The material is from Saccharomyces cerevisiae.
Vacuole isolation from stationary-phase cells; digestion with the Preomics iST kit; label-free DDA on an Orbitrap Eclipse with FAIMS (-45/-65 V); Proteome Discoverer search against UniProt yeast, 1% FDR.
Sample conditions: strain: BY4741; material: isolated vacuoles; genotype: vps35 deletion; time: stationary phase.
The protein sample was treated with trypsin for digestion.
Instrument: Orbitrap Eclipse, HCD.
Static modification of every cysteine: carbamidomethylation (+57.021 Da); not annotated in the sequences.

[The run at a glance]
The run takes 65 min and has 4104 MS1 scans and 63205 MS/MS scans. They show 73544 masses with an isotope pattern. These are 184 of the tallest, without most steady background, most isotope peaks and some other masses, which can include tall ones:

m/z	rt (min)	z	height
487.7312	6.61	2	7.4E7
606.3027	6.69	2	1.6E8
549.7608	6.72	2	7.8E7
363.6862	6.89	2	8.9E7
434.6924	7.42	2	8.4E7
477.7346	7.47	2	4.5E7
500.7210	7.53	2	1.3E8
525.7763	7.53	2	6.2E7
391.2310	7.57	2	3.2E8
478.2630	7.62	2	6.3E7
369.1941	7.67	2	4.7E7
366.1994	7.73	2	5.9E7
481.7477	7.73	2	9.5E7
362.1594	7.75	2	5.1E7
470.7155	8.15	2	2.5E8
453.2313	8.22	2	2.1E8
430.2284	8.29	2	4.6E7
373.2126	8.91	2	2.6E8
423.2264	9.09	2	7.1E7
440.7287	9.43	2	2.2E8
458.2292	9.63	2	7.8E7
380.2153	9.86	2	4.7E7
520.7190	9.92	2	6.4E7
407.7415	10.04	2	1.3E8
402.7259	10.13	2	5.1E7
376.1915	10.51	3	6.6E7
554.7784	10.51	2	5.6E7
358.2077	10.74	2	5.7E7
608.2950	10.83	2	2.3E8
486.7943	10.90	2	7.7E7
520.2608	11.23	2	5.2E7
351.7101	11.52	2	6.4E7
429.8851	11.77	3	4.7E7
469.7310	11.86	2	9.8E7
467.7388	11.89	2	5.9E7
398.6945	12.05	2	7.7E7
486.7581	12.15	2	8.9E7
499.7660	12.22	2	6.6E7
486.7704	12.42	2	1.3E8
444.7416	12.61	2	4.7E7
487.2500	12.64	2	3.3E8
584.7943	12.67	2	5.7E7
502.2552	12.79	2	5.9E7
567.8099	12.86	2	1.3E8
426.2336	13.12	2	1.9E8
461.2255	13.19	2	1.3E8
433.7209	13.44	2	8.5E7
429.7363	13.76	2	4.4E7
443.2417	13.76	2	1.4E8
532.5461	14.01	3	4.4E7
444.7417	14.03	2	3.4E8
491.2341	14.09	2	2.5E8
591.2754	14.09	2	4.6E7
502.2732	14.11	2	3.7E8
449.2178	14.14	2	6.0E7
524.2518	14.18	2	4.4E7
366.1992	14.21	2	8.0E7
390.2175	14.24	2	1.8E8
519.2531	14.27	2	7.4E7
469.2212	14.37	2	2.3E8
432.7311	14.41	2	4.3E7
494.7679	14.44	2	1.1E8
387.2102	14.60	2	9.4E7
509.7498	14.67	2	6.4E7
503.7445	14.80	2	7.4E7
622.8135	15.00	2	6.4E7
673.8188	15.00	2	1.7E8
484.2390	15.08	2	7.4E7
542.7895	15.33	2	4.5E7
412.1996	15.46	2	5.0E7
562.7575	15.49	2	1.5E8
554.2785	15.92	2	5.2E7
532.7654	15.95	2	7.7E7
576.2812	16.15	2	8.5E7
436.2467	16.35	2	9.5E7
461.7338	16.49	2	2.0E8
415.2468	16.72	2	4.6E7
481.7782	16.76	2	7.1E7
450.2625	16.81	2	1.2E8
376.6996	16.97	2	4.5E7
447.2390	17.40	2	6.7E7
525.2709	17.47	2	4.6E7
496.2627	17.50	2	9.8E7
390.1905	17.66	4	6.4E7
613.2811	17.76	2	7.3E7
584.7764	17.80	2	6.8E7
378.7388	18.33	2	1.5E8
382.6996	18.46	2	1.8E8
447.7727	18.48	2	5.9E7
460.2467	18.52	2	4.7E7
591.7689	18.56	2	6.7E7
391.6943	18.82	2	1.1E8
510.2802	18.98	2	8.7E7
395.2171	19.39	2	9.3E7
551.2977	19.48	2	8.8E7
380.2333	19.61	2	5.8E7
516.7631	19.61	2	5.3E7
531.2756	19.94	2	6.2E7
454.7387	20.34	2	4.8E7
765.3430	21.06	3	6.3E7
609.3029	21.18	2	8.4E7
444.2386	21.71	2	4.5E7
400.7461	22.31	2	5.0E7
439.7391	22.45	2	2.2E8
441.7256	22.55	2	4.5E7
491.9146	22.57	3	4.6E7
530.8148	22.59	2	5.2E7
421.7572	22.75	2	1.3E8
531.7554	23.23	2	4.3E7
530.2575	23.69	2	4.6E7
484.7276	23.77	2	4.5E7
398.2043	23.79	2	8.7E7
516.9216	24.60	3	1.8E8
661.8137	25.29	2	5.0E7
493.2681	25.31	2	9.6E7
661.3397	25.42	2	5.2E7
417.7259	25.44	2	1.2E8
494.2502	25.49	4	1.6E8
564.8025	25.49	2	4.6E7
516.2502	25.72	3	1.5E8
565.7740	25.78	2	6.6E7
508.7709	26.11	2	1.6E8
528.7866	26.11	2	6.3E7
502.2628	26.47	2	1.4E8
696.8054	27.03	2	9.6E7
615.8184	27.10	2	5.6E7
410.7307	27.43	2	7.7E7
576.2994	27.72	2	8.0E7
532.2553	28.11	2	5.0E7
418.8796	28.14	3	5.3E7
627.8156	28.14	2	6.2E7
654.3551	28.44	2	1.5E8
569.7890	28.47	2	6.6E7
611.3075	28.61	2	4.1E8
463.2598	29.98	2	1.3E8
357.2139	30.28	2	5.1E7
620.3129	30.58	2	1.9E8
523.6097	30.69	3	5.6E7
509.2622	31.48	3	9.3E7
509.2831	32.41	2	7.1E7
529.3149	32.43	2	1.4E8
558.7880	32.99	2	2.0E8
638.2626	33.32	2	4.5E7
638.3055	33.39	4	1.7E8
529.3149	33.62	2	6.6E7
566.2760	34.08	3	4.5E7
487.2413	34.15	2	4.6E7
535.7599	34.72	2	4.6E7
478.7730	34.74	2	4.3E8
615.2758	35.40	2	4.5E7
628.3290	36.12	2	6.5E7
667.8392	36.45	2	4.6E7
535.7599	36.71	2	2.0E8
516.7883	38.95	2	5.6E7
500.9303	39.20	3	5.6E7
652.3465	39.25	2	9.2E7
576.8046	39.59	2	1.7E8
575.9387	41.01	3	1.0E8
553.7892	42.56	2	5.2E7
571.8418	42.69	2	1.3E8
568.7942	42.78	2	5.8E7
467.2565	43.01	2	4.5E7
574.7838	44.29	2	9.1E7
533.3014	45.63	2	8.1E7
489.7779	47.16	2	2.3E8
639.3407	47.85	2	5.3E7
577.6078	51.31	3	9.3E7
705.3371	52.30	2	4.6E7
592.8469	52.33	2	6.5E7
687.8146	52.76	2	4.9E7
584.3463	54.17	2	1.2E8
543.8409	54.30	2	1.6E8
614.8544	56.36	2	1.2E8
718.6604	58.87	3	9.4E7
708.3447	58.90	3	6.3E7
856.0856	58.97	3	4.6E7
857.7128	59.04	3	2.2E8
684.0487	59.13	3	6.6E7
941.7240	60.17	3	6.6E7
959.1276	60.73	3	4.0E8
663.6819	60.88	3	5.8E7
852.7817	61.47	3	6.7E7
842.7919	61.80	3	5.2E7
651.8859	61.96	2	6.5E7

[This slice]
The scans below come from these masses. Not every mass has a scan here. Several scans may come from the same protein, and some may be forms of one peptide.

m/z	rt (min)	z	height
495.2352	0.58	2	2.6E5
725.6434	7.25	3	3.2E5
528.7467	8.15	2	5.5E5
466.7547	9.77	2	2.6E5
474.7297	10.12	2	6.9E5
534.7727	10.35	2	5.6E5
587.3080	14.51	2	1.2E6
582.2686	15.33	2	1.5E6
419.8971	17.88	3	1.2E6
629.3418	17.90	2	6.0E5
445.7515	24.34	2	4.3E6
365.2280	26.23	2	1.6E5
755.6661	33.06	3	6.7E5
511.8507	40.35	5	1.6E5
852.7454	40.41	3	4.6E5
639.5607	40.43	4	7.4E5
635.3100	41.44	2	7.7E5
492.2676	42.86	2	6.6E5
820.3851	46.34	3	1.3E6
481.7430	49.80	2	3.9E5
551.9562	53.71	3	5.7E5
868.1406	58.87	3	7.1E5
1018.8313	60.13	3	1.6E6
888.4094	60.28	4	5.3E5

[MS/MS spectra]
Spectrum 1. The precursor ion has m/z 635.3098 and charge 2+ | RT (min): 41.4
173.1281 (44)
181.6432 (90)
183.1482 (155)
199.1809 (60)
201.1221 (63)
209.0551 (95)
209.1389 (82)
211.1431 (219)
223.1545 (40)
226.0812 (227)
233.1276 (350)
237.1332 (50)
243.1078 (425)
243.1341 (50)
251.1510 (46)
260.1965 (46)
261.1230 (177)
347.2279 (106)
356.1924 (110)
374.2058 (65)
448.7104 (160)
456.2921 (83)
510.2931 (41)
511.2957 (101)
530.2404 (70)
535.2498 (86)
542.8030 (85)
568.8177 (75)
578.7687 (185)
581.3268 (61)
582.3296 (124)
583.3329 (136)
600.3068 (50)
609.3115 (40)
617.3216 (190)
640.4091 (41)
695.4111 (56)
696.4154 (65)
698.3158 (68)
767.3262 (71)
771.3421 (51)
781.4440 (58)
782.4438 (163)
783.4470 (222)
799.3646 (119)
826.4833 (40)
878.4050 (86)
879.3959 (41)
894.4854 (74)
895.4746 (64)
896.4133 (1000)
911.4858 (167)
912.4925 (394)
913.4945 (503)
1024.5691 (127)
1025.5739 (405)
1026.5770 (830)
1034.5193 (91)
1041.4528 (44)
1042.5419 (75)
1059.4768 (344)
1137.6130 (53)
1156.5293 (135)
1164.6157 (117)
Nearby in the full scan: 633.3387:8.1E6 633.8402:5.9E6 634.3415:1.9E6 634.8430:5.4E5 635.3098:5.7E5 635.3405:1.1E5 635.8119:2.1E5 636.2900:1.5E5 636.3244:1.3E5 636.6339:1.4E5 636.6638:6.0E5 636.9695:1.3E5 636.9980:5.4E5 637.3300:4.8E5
Peptide: LPYPTYWSDK
P(correct): 99%
Other candidates: n/a
Labelled peaks: a2 = 183.1482; b2 = 211.1431; b3-H2O = 356.1924; b3 = 374.2058; y7^2 = 448.7104; y8^2 = 530.2404; y4 = 535.2498; y9^2 = 578.7687; y5 = 698.3158; y6 = 799.3646; y7-H2O = 878.4050; y7 = 896.4133; y8 = 1059.4768; y9 = 1156.5293

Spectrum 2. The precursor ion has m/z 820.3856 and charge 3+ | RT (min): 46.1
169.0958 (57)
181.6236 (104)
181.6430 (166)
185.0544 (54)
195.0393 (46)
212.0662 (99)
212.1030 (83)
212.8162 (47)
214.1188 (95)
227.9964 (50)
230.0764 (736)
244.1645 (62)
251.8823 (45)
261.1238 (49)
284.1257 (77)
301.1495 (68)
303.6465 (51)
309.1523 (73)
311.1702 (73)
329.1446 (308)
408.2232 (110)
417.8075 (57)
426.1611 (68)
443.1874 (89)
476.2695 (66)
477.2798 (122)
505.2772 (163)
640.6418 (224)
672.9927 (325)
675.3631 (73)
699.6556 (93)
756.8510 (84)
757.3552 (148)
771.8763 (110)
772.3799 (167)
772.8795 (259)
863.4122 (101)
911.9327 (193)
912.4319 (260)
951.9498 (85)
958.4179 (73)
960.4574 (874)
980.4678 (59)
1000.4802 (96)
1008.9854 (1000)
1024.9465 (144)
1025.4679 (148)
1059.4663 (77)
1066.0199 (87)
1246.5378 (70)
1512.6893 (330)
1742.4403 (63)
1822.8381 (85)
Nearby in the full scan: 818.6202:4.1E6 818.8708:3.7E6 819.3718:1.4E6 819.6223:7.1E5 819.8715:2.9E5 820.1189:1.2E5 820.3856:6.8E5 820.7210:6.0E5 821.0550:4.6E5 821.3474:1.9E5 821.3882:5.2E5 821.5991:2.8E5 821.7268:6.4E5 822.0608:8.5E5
Peptide: DNVNPPPNVPGIWTHDDDESLK
P(correct): 90%
Other candidates: n/a
Labelled peaks: b2-H2O = 212.0662; internal NP = 212.1030; internal NV = 214.1188; b2 = 230.0764; a3 = 301.1495; internal VNP = 311.1702; b3 = 329.1446; internal VNPP = 408.2232; b4-NH3 = 426.1611; b4 = 443.1874; y4 = 476.2695; internal PPPNV = 505.2772; y13^2 = 756.8510; y13^2 iso1 = 757.3552; y15^2 = 863.4122; y16^2 = 911.9327; y16^2 iso1 = 912.4319; y17-NH3^2 = 951.9498; y8 = 958.4179; y17^2 = 960.4574; y18-NH3^2 = 1000.4802; y18^2 = 1008.9854; y9 = 1059.4663; y13 = 1512.6893; y16 = 1822.8381

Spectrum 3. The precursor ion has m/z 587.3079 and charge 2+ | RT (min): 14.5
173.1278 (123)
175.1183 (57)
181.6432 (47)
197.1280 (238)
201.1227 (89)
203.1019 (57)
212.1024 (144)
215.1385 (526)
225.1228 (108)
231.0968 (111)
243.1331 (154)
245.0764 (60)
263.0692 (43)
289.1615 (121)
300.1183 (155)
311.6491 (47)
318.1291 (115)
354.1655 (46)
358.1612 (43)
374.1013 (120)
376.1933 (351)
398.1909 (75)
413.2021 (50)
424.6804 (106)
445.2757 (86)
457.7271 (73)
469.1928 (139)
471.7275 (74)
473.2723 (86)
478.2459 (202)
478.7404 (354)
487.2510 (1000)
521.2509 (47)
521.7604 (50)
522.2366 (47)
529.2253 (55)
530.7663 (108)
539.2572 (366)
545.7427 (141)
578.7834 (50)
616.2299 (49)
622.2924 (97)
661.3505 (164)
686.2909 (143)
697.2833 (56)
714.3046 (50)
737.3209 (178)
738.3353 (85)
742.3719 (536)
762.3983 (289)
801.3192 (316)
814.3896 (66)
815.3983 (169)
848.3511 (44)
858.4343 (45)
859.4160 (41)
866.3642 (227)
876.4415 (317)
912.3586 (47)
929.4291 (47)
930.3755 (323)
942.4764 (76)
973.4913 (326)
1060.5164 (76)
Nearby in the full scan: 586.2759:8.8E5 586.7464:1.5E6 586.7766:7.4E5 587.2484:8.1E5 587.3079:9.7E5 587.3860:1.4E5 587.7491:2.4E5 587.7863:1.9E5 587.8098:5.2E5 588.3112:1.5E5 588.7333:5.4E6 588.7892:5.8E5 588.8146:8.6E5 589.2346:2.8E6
Peptide: ISPNTTDNAIK
P(correct): 99%
Other candidates: n/a
Labelled peaks: a2 = 173.1278; b2 = 201.1227; internal TTD-H2O = 300.1183; internal TTD = 318.1291; y4 = 445.2757; y9-H2O^2 = 478.2459; y9-NH3^2 = 478.7404; y9^2 = 487.2510; y10-H2O^2 = 521.7604; internal PNTTD = 529.2253; y10^2 = 530.7663; y6 = 661.3505; y7 = 762.3983; y8-H2O = 858.4343; y8-NH3 = 859.4160; y8 = 876.4415; y9 = 973.4913; y10 = 1060.5164
Probable co-eluting peptide: ELEDM[+15.9949]YSNR (2+), giving y1 = 175.1183; b2 = 243.1331; y2 = 289.1615; y3 = 376.1933; y4 = 539.2572; y5 = 686.2909; y6 = 801.3192

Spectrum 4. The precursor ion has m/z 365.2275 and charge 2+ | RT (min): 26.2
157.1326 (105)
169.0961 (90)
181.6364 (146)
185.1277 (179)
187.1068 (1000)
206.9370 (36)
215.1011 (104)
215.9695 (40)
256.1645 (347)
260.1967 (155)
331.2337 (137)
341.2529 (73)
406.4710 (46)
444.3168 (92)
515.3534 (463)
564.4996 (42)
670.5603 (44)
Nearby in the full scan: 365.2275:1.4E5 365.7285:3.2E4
Peptide: DVALAIK
P(correct): 99%
Other candidates: n/a
Labelled peaks: internal AL-CO = 157.1326; internal AL = 185.1277; a2 = 187.1068; b2 = 215.1011; internal ALA = 256.1645; y2 = 260.1967; y3 = 331.2337; y4 = 444.3168; y5 = 515.3534

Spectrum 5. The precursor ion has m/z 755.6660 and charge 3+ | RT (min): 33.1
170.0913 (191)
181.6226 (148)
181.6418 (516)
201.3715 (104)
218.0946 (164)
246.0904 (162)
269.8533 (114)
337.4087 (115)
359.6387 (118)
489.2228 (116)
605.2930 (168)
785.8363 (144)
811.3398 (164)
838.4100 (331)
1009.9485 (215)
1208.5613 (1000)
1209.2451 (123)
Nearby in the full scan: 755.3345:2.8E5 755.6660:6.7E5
Peptide: no peptide assigned

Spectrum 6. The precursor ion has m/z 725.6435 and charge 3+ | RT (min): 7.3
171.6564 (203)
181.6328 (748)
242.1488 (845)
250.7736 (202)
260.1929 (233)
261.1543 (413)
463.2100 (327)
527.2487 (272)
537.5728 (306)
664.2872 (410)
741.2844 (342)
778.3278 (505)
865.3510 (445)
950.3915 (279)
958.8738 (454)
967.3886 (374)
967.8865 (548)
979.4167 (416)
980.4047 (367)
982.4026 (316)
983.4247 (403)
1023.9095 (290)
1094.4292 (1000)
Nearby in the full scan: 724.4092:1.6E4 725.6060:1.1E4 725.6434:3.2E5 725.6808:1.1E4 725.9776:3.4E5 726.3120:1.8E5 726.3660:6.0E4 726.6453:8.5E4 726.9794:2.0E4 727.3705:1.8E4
Peptide: LQEESHSNGVDNSNSNSDNK
P(correct): 90%
Other candidates: n/a
Labelled peaks: b2 = 242.1488; y2 = 261.1543; y4 = 463.2100; y6 = 664.2872; y7 = 778.3278; y18-NH3^2 = 958.8738; y18^2 = 967.3886; y18^2 iso1 = 967.8865; y10 = 1094.4292

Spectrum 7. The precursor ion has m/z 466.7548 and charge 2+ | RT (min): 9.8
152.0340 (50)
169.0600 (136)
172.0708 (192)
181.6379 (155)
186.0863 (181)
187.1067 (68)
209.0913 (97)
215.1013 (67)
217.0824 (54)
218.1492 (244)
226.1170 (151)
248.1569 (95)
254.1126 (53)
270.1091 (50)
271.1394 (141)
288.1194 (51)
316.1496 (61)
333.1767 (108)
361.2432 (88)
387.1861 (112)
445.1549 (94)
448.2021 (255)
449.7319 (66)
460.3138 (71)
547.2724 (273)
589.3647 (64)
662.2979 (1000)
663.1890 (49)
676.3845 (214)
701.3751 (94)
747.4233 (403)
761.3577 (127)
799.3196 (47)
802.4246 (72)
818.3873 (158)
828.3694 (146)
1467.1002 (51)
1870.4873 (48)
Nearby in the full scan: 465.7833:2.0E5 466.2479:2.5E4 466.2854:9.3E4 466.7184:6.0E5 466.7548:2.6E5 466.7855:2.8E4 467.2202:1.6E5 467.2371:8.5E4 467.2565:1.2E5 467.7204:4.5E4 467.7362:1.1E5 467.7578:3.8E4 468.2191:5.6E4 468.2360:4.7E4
Peptide: GQASEVITK
P(correct): 99%
Other candidates: n/a
Labelled peaks: b2-NH3 = 169.0600; b2 = 186.0863; y2 = 248.1569; internal ASE-H2O = 270.1091; internal ASE = 288.1194; internal SEV = 316.1496; y3 = 361.2432; internal ASEV = 387.1861; y4 = 460.3138; y6 = 676.3845; y7 = 747.4233
Probable co-eluting peptide: NGVDVDDAK (2+), giving b2 = 172.0708; y2 = 218.1492; b3 = 271.1394; y3 = 333.1767; y4 = 448.2021; y5 = 547.2724; y6 = 662.2979; y8 = 818.3873

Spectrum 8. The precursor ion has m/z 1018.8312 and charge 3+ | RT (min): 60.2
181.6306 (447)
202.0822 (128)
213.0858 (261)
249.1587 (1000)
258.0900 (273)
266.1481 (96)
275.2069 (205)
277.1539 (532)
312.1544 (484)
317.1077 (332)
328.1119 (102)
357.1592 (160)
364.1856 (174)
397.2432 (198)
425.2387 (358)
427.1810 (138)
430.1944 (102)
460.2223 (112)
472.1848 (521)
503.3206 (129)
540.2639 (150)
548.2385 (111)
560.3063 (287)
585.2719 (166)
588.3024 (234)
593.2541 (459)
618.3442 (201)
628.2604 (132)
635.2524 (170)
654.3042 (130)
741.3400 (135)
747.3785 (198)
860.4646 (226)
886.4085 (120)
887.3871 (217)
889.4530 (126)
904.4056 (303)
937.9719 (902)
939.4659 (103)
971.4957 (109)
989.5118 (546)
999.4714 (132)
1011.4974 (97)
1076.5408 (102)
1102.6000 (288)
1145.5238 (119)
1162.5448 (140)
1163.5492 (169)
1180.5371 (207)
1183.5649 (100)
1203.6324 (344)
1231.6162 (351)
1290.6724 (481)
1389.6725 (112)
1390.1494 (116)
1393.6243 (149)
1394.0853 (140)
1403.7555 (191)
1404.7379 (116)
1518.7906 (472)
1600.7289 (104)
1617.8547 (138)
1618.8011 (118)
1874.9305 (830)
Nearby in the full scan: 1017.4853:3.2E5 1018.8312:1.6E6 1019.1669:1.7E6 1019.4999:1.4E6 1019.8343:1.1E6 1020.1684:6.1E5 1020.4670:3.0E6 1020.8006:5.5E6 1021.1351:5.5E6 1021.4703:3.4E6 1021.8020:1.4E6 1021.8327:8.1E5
Peptide: YLSNDPDVIYPCVDLSTIEIEDIDKK
P(correct): 99%
Other candidates: n/a
Labelled peaks: internal SN = 202.0822; internal DP = 213.0858; a2 = 249.1587; internal PC = 258.0900; y2 = 275.2069; b2 = 277.1539; internal PDV = 312.1544; internal SND = 317.1077; internal DPD = 328.1119; internal PCV = 357.1592; b3 = 364.1856; internal PDVI = 425.2387; internal DPDV = 427.1810; internal LSND = 430.1944; b4-H2O = 460.2223; internal PCVD = 472.1848; y4 = 503.3206; internal PCVDL = 585.2719; internal PDVIY = 588.3024; b5 = 593.2541; y5 = 618.3442; y6 = 747.3785; y7 = 860.4646; b8-NH3 = 887.3871; y15^2 = 889.4530; b8 = 904.4056; y16^2 = 937.9719; y8-H2O = 971.4957; y8 = 989.5118; b9-H2O = 999.4714; y9 = 1102.6000; b10-H2O = 1162.5448; b10-H2O iso1 = 1163.5492; b10 = 1180.5371; y10 = 1203.6324; y21^2 = 1231.6162; y11 = 1290.6724; y24^2 = 1389.6725; y12 = 1403.7555; y13 = 1518.7906; y14 = 1617.8547; y16 = 1874.9305

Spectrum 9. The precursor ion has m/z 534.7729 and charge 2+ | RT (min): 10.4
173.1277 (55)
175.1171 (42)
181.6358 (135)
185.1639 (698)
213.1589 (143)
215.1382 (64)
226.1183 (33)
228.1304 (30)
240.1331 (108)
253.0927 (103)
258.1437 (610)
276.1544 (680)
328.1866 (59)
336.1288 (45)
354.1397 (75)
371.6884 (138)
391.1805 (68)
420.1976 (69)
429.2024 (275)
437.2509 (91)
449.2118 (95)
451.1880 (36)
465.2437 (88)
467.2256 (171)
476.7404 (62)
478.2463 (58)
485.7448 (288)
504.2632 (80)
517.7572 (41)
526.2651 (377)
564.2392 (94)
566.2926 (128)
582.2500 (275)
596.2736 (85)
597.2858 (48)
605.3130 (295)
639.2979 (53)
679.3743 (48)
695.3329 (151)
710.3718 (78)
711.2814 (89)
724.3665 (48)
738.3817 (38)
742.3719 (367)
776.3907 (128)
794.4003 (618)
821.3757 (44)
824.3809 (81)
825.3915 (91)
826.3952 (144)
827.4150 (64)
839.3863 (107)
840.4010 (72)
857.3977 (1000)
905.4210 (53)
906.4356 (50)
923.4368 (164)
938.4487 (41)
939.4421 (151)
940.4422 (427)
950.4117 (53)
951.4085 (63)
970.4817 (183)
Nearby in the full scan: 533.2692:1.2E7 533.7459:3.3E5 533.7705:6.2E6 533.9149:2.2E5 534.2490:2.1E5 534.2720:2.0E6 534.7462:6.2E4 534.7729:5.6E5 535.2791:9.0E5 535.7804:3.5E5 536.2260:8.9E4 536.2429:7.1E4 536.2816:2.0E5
Peptide: not identified
Some peaks fit a peptide that may have been co-isolated: VIDHTLDEK (2+), giving b2 = 213.1589; y2 = 276.1544; b3 = 328.1866; y3 = 391.1805; b4 = 465.2437; y4 = 504.2632; b5 = 566.2926; y5 = 605.3130; b6 = 679.3743; y6 = 742.3719; b7 = 794.4003; y7 = 857.3977; y8 = 970.4817

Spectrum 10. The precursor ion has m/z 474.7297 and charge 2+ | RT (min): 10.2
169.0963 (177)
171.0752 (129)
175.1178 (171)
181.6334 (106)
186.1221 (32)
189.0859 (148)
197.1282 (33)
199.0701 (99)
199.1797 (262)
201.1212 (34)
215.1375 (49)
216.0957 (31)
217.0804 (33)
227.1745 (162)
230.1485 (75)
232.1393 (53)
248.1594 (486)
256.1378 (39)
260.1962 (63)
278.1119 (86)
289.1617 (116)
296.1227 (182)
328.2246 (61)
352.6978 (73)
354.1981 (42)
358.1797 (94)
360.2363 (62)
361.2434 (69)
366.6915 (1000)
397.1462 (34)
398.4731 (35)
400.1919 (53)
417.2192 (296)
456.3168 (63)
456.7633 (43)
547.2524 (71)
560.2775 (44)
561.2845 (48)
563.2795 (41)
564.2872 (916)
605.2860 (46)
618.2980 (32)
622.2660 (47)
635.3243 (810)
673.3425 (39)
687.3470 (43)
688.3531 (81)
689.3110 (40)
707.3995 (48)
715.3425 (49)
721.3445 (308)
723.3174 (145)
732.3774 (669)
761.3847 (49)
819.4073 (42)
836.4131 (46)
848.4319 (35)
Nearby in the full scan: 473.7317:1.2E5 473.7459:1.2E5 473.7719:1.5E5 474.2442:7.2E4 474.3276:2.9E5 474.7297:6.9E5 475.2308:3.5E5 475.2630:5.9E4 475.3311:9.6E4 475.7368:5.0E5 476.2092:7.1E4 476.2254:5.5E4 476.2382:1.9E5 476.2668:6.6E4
Peptide: ESPAFQNR
P(correct): 99%
Other candidates: n/a
Labelled peaks: internal PA = 169.0963; y1 = 175.1178; a2 = 189.0859; b2-H2O = 199.0701; b2 = 217.0804; y2 = 289.1617; b3-H2O = 296.1227; y6-NH3^2 = 358.1797; y6^2 = 366.6915; y3-NH3 = 400.1919; y3 = 417.2192; y4 = 564.2872; y5-NH3 = 618.2980; y5 = 635.3243; y6 = 732.3774; y7 = 819.4073

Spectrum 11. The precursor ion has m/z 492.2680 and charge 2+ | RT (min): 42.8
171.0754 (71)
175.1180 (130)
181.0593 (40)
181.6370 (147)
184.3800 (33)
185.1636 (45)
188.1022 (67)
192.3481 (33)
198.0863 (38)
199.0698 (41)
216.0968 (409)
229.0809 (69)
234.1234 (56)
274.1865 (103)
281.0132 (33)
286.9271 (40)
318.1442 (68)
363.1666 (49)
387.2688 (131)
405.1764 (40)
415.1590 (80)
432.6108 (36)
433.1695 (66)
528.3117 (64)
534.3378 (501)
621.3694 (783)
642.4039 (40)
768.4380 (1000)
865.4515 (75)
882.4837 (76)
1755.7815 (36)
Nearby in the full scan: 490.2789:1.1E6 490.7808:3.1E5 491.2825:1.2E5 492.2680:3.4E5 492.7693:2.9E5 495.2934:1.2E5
Peptide: TNFSFLVR
P(correct): 99%
Other candidates: n/a
Labelled peaks: y1 = 175.1180; a2 = 188.1022; b2-H2O = 198.0863; b2-NH3 = 199.0698; b2 = 216.0968; y2 = 274.1865; b3 = 363.1666; y3 = 387.2688; b4-NH3 = 433.1695; y4 = 534.3378; y5 = 621.3694; y6 = 768.4380; y7-NH3 = 865.4515; y7 = 882.4837

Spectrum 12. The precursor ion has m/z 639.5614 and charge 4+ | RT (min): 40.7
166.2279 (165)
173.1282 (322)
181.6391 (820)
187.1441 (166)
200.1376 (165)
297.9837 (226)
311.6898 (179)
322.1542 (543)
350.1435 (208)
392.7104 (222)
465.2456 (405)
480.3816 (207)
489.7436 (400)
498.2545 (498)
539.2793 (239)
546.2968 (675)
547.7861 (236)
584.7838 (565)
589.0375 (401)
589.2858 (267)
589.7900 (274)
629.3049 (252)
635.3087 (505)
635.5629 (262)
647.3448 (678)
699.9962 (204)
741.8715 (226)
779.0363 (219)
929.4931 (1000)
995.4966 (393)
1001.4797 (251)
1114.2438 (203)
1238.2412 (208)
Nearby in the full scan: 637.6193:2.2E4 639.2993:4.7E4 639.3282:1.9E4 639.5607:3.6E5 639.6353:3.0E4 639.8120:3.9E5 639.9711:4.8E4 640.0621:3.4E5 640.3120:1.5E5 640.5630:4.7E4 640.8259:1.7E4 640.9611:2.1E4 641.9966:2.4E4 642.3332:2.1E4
Peptide: TTHTLYDEISHYVPNHTGNSIR
P(correct): 90%
Other candidates: n/a
Labelled peaks: y9-NH3^2 = 489.7436; y9^2 = 498.2545; y10-NH3^2 = 539.2793; y5 = 546.2968; y10^2 = 547.7861; y20^4 = 589.0375; y20^4 iso1 = 589.2858; precursor-NH3^4 = 635.3087; precursor-NH3^4 iso1 = 635.5629; y6 = 647.3448; y9 = 995.4966; y17^2 = 1001.4797

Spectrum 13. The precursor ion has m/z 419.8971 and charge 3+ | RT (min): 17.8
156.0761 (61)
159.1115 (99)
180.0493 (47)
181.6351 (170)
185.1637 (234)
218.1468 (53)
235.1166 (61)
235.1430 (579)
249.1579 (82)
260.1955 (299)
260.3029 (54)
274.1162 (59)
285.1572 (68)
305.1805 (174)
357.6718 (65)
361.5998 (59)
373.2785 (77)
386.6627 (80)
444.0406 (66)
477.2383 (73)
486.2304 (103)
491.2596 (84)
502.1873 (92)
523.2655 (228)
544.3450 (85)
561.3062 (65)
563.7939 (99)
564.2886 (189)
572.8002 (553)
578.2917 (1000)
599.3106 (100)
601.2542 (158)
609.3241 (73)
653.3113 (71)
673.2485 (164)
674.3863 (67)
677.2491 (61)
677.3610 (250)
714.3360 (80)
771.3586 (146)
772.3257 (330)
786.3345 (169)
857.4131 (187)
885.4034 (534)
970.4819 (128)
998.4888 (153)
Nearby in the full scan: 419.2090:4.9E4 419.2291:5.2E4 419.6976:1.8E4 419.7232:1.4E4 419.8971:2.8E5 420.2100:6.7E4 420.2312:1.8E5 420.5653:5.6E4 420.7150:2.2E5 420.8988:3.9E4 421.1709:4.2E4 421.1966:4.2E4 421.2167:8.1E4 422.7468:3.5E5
Peptide: LVRDDDGNLIK
P(correct): 99%
Other candidates: n/a
Labelled peaks: a2 = 185.1637; y2 = 260.1955; b6^2 = 357.6718; y3 = 373.2785; internal VRDD = 486.2304; internal RDDD = 502.1873; y9^2 = 523.2655; y5 = 544.3450; y10-H2O^2 = 563.7939; y10-NH3^2 = 564.2886; y10^2 = 572.8002; b5 = 599.3106; b6 = 714.3360; b7 = 771.3586; b8 = 885.4034; b9 = 998.4888
Probable co-eluting peptide: YVSWSAK (2+), giving y2 = 218.1468; y3 = 305.1805; y4 = 491.2596; y5 = 578.2917; y6 = 677.3610

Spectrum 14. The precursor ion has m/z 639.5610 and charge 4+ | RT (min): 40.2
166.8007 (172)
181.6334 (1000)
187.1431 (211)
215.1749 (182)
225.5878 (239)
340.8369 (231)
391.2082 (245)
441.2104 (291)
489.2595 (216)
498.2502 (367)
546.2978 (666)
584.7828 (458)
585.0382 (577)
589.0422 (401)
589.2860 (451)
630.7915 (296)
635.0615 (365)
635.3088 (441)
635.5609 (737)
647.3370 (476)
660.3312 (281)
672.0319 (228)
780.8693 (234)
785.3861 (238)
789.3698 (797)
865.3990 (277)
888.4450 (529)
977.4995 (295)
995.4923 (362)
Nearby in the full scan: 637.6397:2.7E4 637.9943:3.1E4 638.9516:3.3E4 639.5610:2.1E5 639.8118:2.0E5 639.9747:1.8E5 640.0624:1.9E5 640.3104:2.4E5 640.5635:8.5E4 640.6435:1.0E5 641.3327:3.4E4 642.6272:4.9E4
The same precursor as scan 12 and at about the same time. The peaks in common include that scan's y5, y6, y9 and y9^2.
Peptide: TTHTLYDEISHYVPNHTGNSIR
P(correct): 60%
Other candidates: another sequence or form (confidence 40%)
Labelled peaks: b4 = 441.2104; y9^2 = 498.2502; y5 = 546.2978; precursor-H2O^4 = 635.0615; precursor-NH3^4 = 635.3088; precursor-NH3^4 iso1 = 635.5609; y6 = 647.3370; b13^2 = 780.8693; y9-H2O = 977.4995; y9 = 995.4923

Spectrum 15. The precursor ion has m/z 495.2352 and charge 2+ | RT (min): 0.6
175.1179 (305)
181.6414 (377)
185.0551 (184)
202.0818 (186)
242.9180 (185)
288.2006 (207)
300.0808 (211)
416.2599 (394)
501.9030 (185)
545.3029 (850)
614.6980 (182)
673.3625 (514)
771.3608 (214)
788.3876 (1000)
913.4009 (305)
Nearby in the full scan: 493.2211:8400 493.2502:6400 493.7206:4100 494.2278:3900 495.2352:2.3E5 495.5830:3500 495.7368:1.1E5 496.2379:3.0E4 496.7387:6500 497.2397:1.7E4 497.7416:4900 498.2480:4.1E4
Peptide: SNDQEQIR
P(correct): 99%
Other candidates: n/a
Labelled peaks: y1 = 175.1179; b2-NH3 = 185.0551; b2 = 202.0818; y2 = 288.2006; b3-NH3 = 300.0808; y3 = 416.2599; y4 = 545.3029; y5 = 673.3625; y6-NH3 = 771.3608; y6 = 788.3876

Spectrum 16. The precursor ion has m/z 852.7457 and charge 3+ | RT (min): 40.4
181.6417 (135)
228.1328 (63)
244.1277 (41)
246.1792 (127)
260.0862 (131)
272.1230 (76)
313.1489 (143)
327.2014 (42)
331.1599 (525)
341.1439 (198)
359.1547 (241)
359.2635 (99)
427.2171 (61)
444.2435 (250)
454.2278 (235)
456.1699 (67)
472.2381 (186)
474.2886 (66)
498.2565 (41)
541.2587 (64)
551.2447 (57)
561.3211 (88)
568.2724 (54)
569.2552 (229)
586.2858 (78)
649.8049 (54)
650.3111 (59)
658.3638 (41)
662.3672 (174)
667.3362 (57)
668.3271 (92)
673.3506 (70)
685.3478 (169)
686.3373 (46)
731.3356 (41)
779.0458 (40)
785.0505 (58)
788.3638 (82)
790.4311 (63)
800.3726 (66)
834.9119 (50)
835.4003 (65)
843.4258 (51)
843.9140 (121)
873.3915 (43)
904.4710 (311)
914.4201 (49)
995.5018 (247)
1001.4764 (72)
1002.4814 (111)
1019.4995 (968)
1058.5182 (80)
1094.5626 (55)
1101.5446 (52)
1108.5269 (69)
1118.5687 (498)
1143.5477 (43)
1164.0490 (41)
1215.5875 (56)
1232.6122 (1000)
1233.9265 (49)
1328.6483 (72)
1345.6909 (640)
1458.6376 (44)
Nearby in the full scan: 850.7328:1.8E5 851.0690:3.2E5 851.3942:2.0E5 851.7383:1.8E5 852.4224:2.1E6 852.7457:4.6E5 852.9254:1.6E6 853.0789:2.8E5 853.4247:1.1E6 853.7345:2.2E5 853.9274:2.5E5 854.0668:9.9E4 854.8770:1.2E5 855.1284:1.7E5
Peptide: TTHTLYDEISHYVPNHTGNSIR selected as M+1
P(correct): 60%
Other candidates: another sequence or form (confidence 40%)
Labelled peaks: y9^2 = 498.2565; b11^2 = 649.8049; b11^2 iso1 = 650.3111; b12^2 = 731.3356; y20^3 = 785.0505; y9 = 995.5018; y17^2 = 1001.4764; y10 = 1094.5626; y19^2 = 1108.5269

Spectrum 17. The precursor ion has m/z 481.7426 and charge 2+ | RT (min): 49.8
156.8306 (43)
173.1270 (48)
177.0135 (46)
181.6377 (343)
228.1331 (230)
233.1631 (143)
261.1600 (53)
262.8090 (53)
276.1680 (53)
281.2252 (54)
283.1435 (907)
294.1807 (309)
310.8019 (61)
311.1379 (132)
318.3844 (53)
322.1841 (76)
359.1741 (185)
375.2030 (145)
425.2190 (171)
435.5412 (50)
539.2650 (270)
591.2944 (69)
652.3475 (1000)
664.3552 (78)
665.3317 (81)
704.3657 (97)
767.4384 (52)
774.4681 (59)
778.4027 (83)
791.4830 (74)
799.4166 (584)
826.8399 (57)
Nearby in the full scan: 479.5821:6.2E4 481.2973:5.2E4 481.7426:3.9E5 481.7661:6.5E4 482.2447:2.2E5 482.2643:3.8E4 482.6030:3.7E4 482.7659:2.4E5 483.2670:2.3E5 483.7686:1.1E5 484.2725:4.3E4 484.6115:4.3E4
Peptide: YFLNMFK
P(correct): 99%
Other candidates: n/a
Labelled peaks: internal LN = 228.1331; internal FL-CO = 233.1631; internal FL = 261.1600; y2-H2O = 276.1680; a2 = 283.1435; y2 = 294.1807; b2 = 311.1379; internal LNM = 359.1741; internal FLN = 375.2030; y3 = 425.2190; y4 = 539.2650; y5 = 652.3475; y6 = 799.4166

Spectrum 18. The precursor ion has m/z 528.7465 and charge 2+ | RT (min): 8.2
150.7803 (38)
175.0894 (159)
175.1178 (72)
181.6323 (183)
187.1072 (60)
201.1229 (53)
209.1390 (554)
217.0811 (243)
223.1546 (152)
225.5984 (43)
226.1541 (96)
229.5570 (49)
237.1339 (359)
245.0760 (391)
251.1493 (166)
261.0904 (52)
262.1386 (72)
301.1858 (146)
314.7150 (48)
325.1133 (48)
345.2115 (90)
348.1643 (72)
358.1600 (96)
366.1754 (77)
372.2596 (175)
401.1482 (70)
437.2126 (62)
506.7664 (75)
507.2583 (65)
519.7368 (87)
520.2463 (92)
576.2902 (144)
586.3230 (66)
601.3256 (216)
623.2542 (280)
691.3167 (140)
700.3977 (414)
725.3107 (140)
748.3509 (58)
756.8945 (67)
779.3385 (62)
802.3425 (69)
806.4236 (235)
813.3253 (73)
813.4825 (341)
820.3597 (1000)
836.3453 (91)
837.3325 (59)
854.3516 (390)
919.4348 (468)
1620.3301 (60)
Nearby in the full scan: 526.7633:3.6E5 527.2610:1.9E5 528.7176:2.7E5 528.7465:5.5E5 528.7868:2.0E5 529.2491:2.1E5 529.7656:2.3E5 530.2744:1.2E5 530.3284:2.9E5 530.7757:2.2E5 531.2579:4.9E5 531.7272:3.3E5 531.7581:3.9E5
Peptide: HVEDCIQR
P(correct): 99%
Other candidates: n/a
Labelled peaks: y1 = 175.1178; a2 = 209.1390; b2 = 237.1339; b3-H2O = 348.1643; b3 = 366.1754; precursor-H2O^2 = 519.7368; y4 = 576.2902; y5 = 691.3167; y6-H2O = 802.3425; y6 = 820.3597; y7 = 919.4348

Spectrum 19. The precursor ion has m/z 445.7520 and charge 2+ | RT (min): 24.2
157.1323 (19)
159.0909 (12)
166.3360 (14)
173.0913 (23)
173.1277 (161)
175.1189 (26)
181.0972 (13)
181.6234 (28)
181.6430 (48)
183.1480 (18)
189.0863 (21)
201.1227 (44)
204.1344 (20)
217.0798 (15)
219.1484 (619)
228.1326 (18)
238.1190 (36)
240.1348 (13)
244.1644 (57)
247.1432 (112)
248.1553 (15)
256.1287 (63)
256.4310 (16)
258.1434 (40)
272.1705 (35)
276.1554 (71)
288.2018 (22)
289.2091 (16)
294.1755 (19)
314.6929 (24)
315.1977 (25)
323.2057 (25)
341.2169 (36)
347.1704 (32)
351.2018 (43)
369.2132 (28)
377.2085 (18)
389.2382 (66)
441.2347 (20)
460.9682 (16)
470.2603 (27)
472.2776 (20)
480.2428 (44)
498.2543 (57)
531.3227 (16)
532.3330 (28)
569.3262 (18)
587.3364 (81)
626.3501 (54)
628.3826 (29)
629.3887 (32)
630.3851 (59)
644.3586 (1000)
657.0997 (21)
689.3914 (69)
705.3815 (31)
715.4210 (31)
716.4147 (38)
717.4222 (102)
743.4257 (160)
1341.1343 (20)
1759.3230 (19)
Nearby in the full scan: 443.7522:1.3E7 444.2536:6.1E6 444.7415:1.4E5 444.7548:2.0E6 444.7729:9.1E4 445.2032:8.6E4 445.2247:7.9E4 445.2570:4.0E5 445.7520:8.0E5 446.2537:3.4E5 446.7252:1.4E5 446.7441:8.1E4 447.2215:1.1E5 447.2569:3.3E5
Peptide: FVGPTLEK
P(correct): 99%
Other candidates: n/a
Labelled peaks: a2 = 219.1484; internal GPT-H2O = 238.1190; b2 = 247.1432; internal GPT = 256.1287; y2-H2O = 258.1434; y2 = 276.1554; y5^2 = 294.1755; internal GPTL = 369.2132; y3 = 389.2382; internal PTLE = 441.2347; y4-H2O = 472.2776; y5-H2O = 569.3262; y5 = 587.3364; y6-H2O = 626.3501; y6 = 644.3586; y7 = 743.4257

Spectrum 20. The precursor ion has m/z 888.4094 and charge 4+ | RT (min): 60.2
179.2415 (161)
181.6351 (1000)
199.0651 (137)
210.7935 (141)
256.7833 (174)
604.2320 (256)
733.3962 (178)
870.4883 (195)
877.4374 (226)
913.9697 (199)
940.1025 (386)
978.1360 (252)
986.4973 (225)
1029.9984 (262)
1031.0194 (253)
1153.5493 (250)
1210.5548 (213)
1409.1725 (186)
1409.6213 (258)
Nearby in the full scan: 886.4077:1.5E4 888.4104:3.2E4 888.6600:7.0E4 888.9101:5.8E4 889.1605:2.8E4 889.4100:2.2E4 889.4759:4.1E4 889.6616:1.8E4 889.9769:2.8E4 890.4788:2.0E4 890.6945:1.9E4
Peptide: QGSSNFISYFDDMSFEHRPSILDGSVNEPFK
P(correct): 60%
Other candidates: another sequence or form (confidence 40%)
Labelled peaks: b6-NH3 = 604.2320; y6 = 733.3962; y8 = 877.4374; b25^3 = 940.1025; y17^2 = 986.4973; y18^2 = 1029.9984; y21^2 = 1210.5548; y24^2 = 1409.1725; b25^2 = 1409.6213

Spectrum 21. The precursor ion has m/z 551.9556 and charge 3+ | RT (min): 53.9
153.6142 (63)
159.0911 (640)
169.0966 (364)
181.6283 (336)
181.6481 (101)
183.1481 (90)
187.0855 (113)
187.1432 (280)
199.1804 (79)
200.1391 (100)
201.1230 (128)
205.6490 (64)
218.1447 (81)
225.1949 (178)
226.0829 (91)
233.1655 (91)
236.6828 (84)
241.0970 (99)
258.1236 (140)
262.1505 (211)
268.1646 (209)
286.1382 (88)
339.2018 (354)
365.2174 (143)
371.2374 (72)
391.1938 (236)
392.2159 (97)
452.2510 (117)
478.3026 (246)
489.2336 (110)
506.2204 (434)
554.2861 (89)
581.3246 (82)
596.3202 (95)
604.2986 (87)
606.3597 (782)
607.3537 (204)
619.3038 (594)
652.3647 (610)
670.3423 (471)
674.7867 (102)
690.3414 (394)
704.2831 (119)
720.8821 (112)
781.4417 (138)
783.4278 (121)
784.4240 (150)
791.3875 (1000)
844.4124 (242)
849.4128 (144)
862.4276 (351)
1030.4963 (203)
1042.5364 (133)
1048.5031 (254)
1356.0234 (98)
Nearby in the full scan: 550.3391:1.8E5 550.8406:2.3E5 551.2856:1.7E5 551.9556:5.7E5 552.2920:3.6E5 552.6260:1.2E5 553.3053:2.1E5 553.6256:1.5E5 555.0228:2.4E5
Peptide: PAVPIQWATAIDESR
P(correct): 99%
Other candidates: n/a
Labelled peaks: imm W = 159.0911; b2 = 169.0966; internal WA = 258.1236; y2 = 262.1505; b3 = 268.1646; internal PIQ = 339.2018; b4 = 365.2174; y3 = 391.1938; b5 = 478.3026; y4 = 506.2204; internal PIQWA = 596.3202; b6 = 606.3597; y5 = 619.3038; y6 = 690.3414; y7 = 791.3875; y8-H2O = 844.4124; y8 = 862.4276; y9-H2O = 1030.4963; y9 = 1048.5031

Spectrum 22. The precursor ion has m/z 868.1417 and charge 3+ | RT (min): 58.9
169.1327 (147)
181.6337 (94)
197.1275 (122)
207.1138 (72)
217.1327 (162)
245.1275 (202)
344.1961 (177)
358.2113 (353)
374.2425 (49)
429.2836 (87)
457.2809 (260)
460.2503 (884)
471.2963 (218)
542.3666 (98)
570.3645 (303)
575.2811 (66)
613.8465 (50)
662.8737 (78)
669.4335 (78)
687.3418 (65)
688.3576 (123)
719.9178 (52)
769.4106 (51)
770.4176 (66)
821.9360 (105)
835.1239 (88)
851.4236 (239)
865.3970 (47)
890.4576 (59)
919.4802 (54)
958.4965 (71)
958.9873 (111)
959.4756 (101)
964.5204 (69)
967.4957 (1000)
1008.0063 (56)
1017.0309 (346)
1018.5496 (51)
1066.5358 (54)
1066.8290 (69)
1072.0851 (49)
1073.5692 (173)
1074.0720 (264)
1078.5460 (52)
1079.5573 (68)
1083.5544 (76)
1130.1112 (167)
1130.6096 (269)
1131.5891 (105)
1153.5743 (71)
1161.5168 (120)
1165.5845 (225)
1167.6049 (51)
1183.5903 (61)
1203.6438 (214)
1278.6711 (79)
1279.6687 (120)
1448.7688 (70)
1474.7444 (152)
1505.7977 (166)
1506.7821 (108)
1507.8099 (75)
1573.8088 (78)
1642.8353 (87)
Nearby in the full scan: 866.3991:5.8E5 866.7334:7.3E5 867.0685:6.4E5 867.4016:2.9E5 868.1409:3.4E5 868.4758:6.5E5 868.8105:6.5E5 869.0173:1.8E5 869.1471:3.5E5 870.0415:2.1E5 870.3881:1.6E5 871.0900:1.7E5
Peptide: VPFLIVPGHHGGIISNLYLDPTSR
P(correct): 99%
Other candidates: n/a
Labelled peaks: a2 = 169.1327; b2 = 197.1275; y2-NH3 = 245.1275; b3 = 344.1961; internal PFL = 358.2113; internal FLI = 374.2425; a4 = 429.2836; b4 = 457.2809; y4 = 460.2503; internal PFLI = 471.2963; a5 = 542.3666; b5 = 570.3645; y5 = 575.2811; b13^2 = 662.8737; b6 = 669.4335; y6 = 688.3576; y15^2 = 821.9360; y23^3 = 835.1239; y7 = 851.4236; y16^2 = 890.4576; y18-H2O^2 = 958.4965; y18-NH3^2 = 958.9873; y8 = 964.5204; y18^2 = 967.4957; y19^2 = 1017.0309; b20^2 = 1072.0851; y20^2 = 1073.5692; y20^2 iso1 = 1074.0720; y9 = 1078.5460; y9 iso1 = 1079.5573; y21^2 = 1130.1112; y21^2 iso1 = 1130.6096; y10 = 1165.5845; y22^2 = 1203.6438; y11 = 1278.6711; y11 iso1 = 1279.6687; y13 = 1448.7688; y14 = 1505.7977; y15 = 1642.8353

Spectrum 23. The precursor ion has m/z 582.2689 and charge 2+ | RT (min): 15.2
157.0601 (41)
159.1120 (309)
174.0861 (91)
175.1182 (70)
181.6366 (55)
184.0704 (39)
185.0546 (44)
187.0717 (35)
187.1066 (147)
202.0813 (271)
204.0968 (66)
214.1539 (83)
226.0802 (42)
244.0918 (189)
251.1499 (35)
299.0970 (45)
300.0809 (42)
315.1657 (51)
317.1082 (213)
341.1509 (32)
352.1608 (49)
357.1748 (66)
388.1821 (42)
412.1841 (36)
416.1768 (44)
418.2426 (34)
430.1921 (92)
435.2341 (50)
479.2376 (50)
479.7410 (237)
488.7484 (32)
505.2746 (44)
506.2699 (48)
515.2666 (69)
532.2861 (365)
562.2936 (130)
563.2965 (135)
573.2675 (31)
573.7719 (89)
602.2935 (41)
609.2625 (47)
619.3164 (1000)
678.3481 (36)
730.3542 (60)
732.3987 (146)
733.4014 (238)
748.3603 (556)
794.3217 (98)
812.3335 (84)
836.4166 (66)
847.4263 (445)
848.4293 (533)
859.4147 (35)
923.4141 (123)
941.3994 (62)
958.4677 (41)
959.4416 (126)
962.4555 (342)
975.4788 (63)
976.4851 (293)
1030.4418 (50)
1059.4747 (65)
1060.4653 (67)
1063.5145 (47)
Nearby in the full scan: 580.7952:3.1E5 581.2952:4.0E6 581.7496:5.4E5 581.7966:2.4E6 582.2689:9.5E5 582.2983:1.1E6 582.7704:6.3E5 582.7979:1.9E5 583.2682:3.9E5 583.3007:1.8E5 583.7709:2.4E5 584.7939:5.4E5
Peptide: NSDVESPPYR
P(correct): 99%
Other candidates: n/a
Labelled peaks: a2 = 174.0861; y1 = 175.1182; b2-H2O = 184.0704; b2-NH3 = 185.0546; b2 = 202.0813; b3-H2O = 299.0970; b3-NH3 = 300.0809; b3 = 317.1082; a4 = 388.1821; b4 = 416.1768; y3 = 435.2341; y4 = 532.2861; precursor-H2O^2 = 573.2675; y5-NH3 = 602.2935; y5 = 619.3164; y6-H2O = 730.3542; y6 = 748.3603; y7 = 847.4263; y8 = 962.4555
Probable co-eluting peptide: SVQDLGGSATAR (2+), giving b2 = 187.1066; b3 = 315.1657; y4 = 418.2426; b4 = 430.1921; y5 = 505.2746; y6 = 562.2936; y8 = 732.3987; y10 = 975.4788

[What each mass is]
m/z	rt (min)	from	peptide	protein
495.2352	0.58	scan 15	SNDQEQIR	RAP1
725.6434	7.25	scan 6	LQEESHSNGVDNSNSNSDNK	RAP1
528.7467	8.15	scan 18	HVEDCIQR	PIB1
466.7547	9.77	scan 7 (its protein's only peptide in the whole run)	GQASEVITK	BAS1 (rests on one peptide)
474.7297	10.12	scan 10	ESPAFQNR	PIB1
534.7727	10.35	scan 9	unassigned	-
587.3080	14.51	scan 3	ISPNTTDNAIK	PIB1
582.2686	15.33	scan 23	NSDVESPPYR	PIB1
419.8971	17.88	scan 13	LVRDDDGNLIK	RAP1
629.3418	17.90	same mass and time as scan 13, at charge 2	LVRDDDGNLIK	RAP1
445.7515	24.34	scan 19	FVGPTLEK	ARE2
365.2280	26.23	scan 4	DVALAIK	ALG2
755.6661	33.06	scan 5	unassigned	-
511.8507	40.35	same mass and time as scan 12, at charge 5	TTHTLYDEISHYVPNHTGNSIR	RAP1
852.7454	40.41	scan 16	TTHTLYDEISHYVPNHTGNSIR selected as M+1 (uncertain)	RAP1, if the peptide is right
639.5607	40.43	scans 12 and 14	TTHTLYDEISHYVPNHTGNSIR	RAP1
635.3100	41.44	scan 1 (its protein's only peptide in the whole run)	LPYPTYWSDK	SNF5 (rests on one peptide)
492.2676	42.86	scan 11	TNFSFLVR	PIB1
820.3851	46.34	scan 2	DNVNPPPNVPGIWTHDDDESLK	RAP1
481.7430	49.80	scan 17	YFLNMFK	RAP1
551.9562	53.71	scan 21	PAVPIQWATAIDESR	ALG2
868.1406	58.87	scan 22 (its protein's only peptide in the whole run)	VPFLIVPGHHGGIISNLYLDPTSR	SPT8 (rests on one peptide)
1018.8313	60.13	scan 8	YLSNDPDVIYPCVDLSTIEIEDIDKK	ALG2
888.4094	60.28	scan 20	QGSSNFISYFDDMSFEHRPSILDGSVNEPFK (uncertain)	ARE2, if the peptide is right

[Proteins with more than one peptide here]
- Scans 2, 6, 12, 13, 15 and 17: 6 peptides of DNA-binding protein RAP1 (RAP1, P11938). These scans cover residues 221-240, 383-404, 427-437 and 768-804 of its 827 residues. Scans 14 and 16 may belong here too.
- Scans 3, 10, 11, 18 and 23: 5 peptides of E3 ubiquitin-protein ligase PIB1 (PIB1, Q06651). These scans cover residues 28-35, 69-78, 173-180, 200-207 and 213-223 of its 286 residues.
- Scans 4, 8 and 21: 3 peptides of Alpha-1,3/1,6-mannosyltransferase ALG2 (ALG2, P43636). These scans cover residues 182-207, 231-237 and 381-395 of its 503 residues.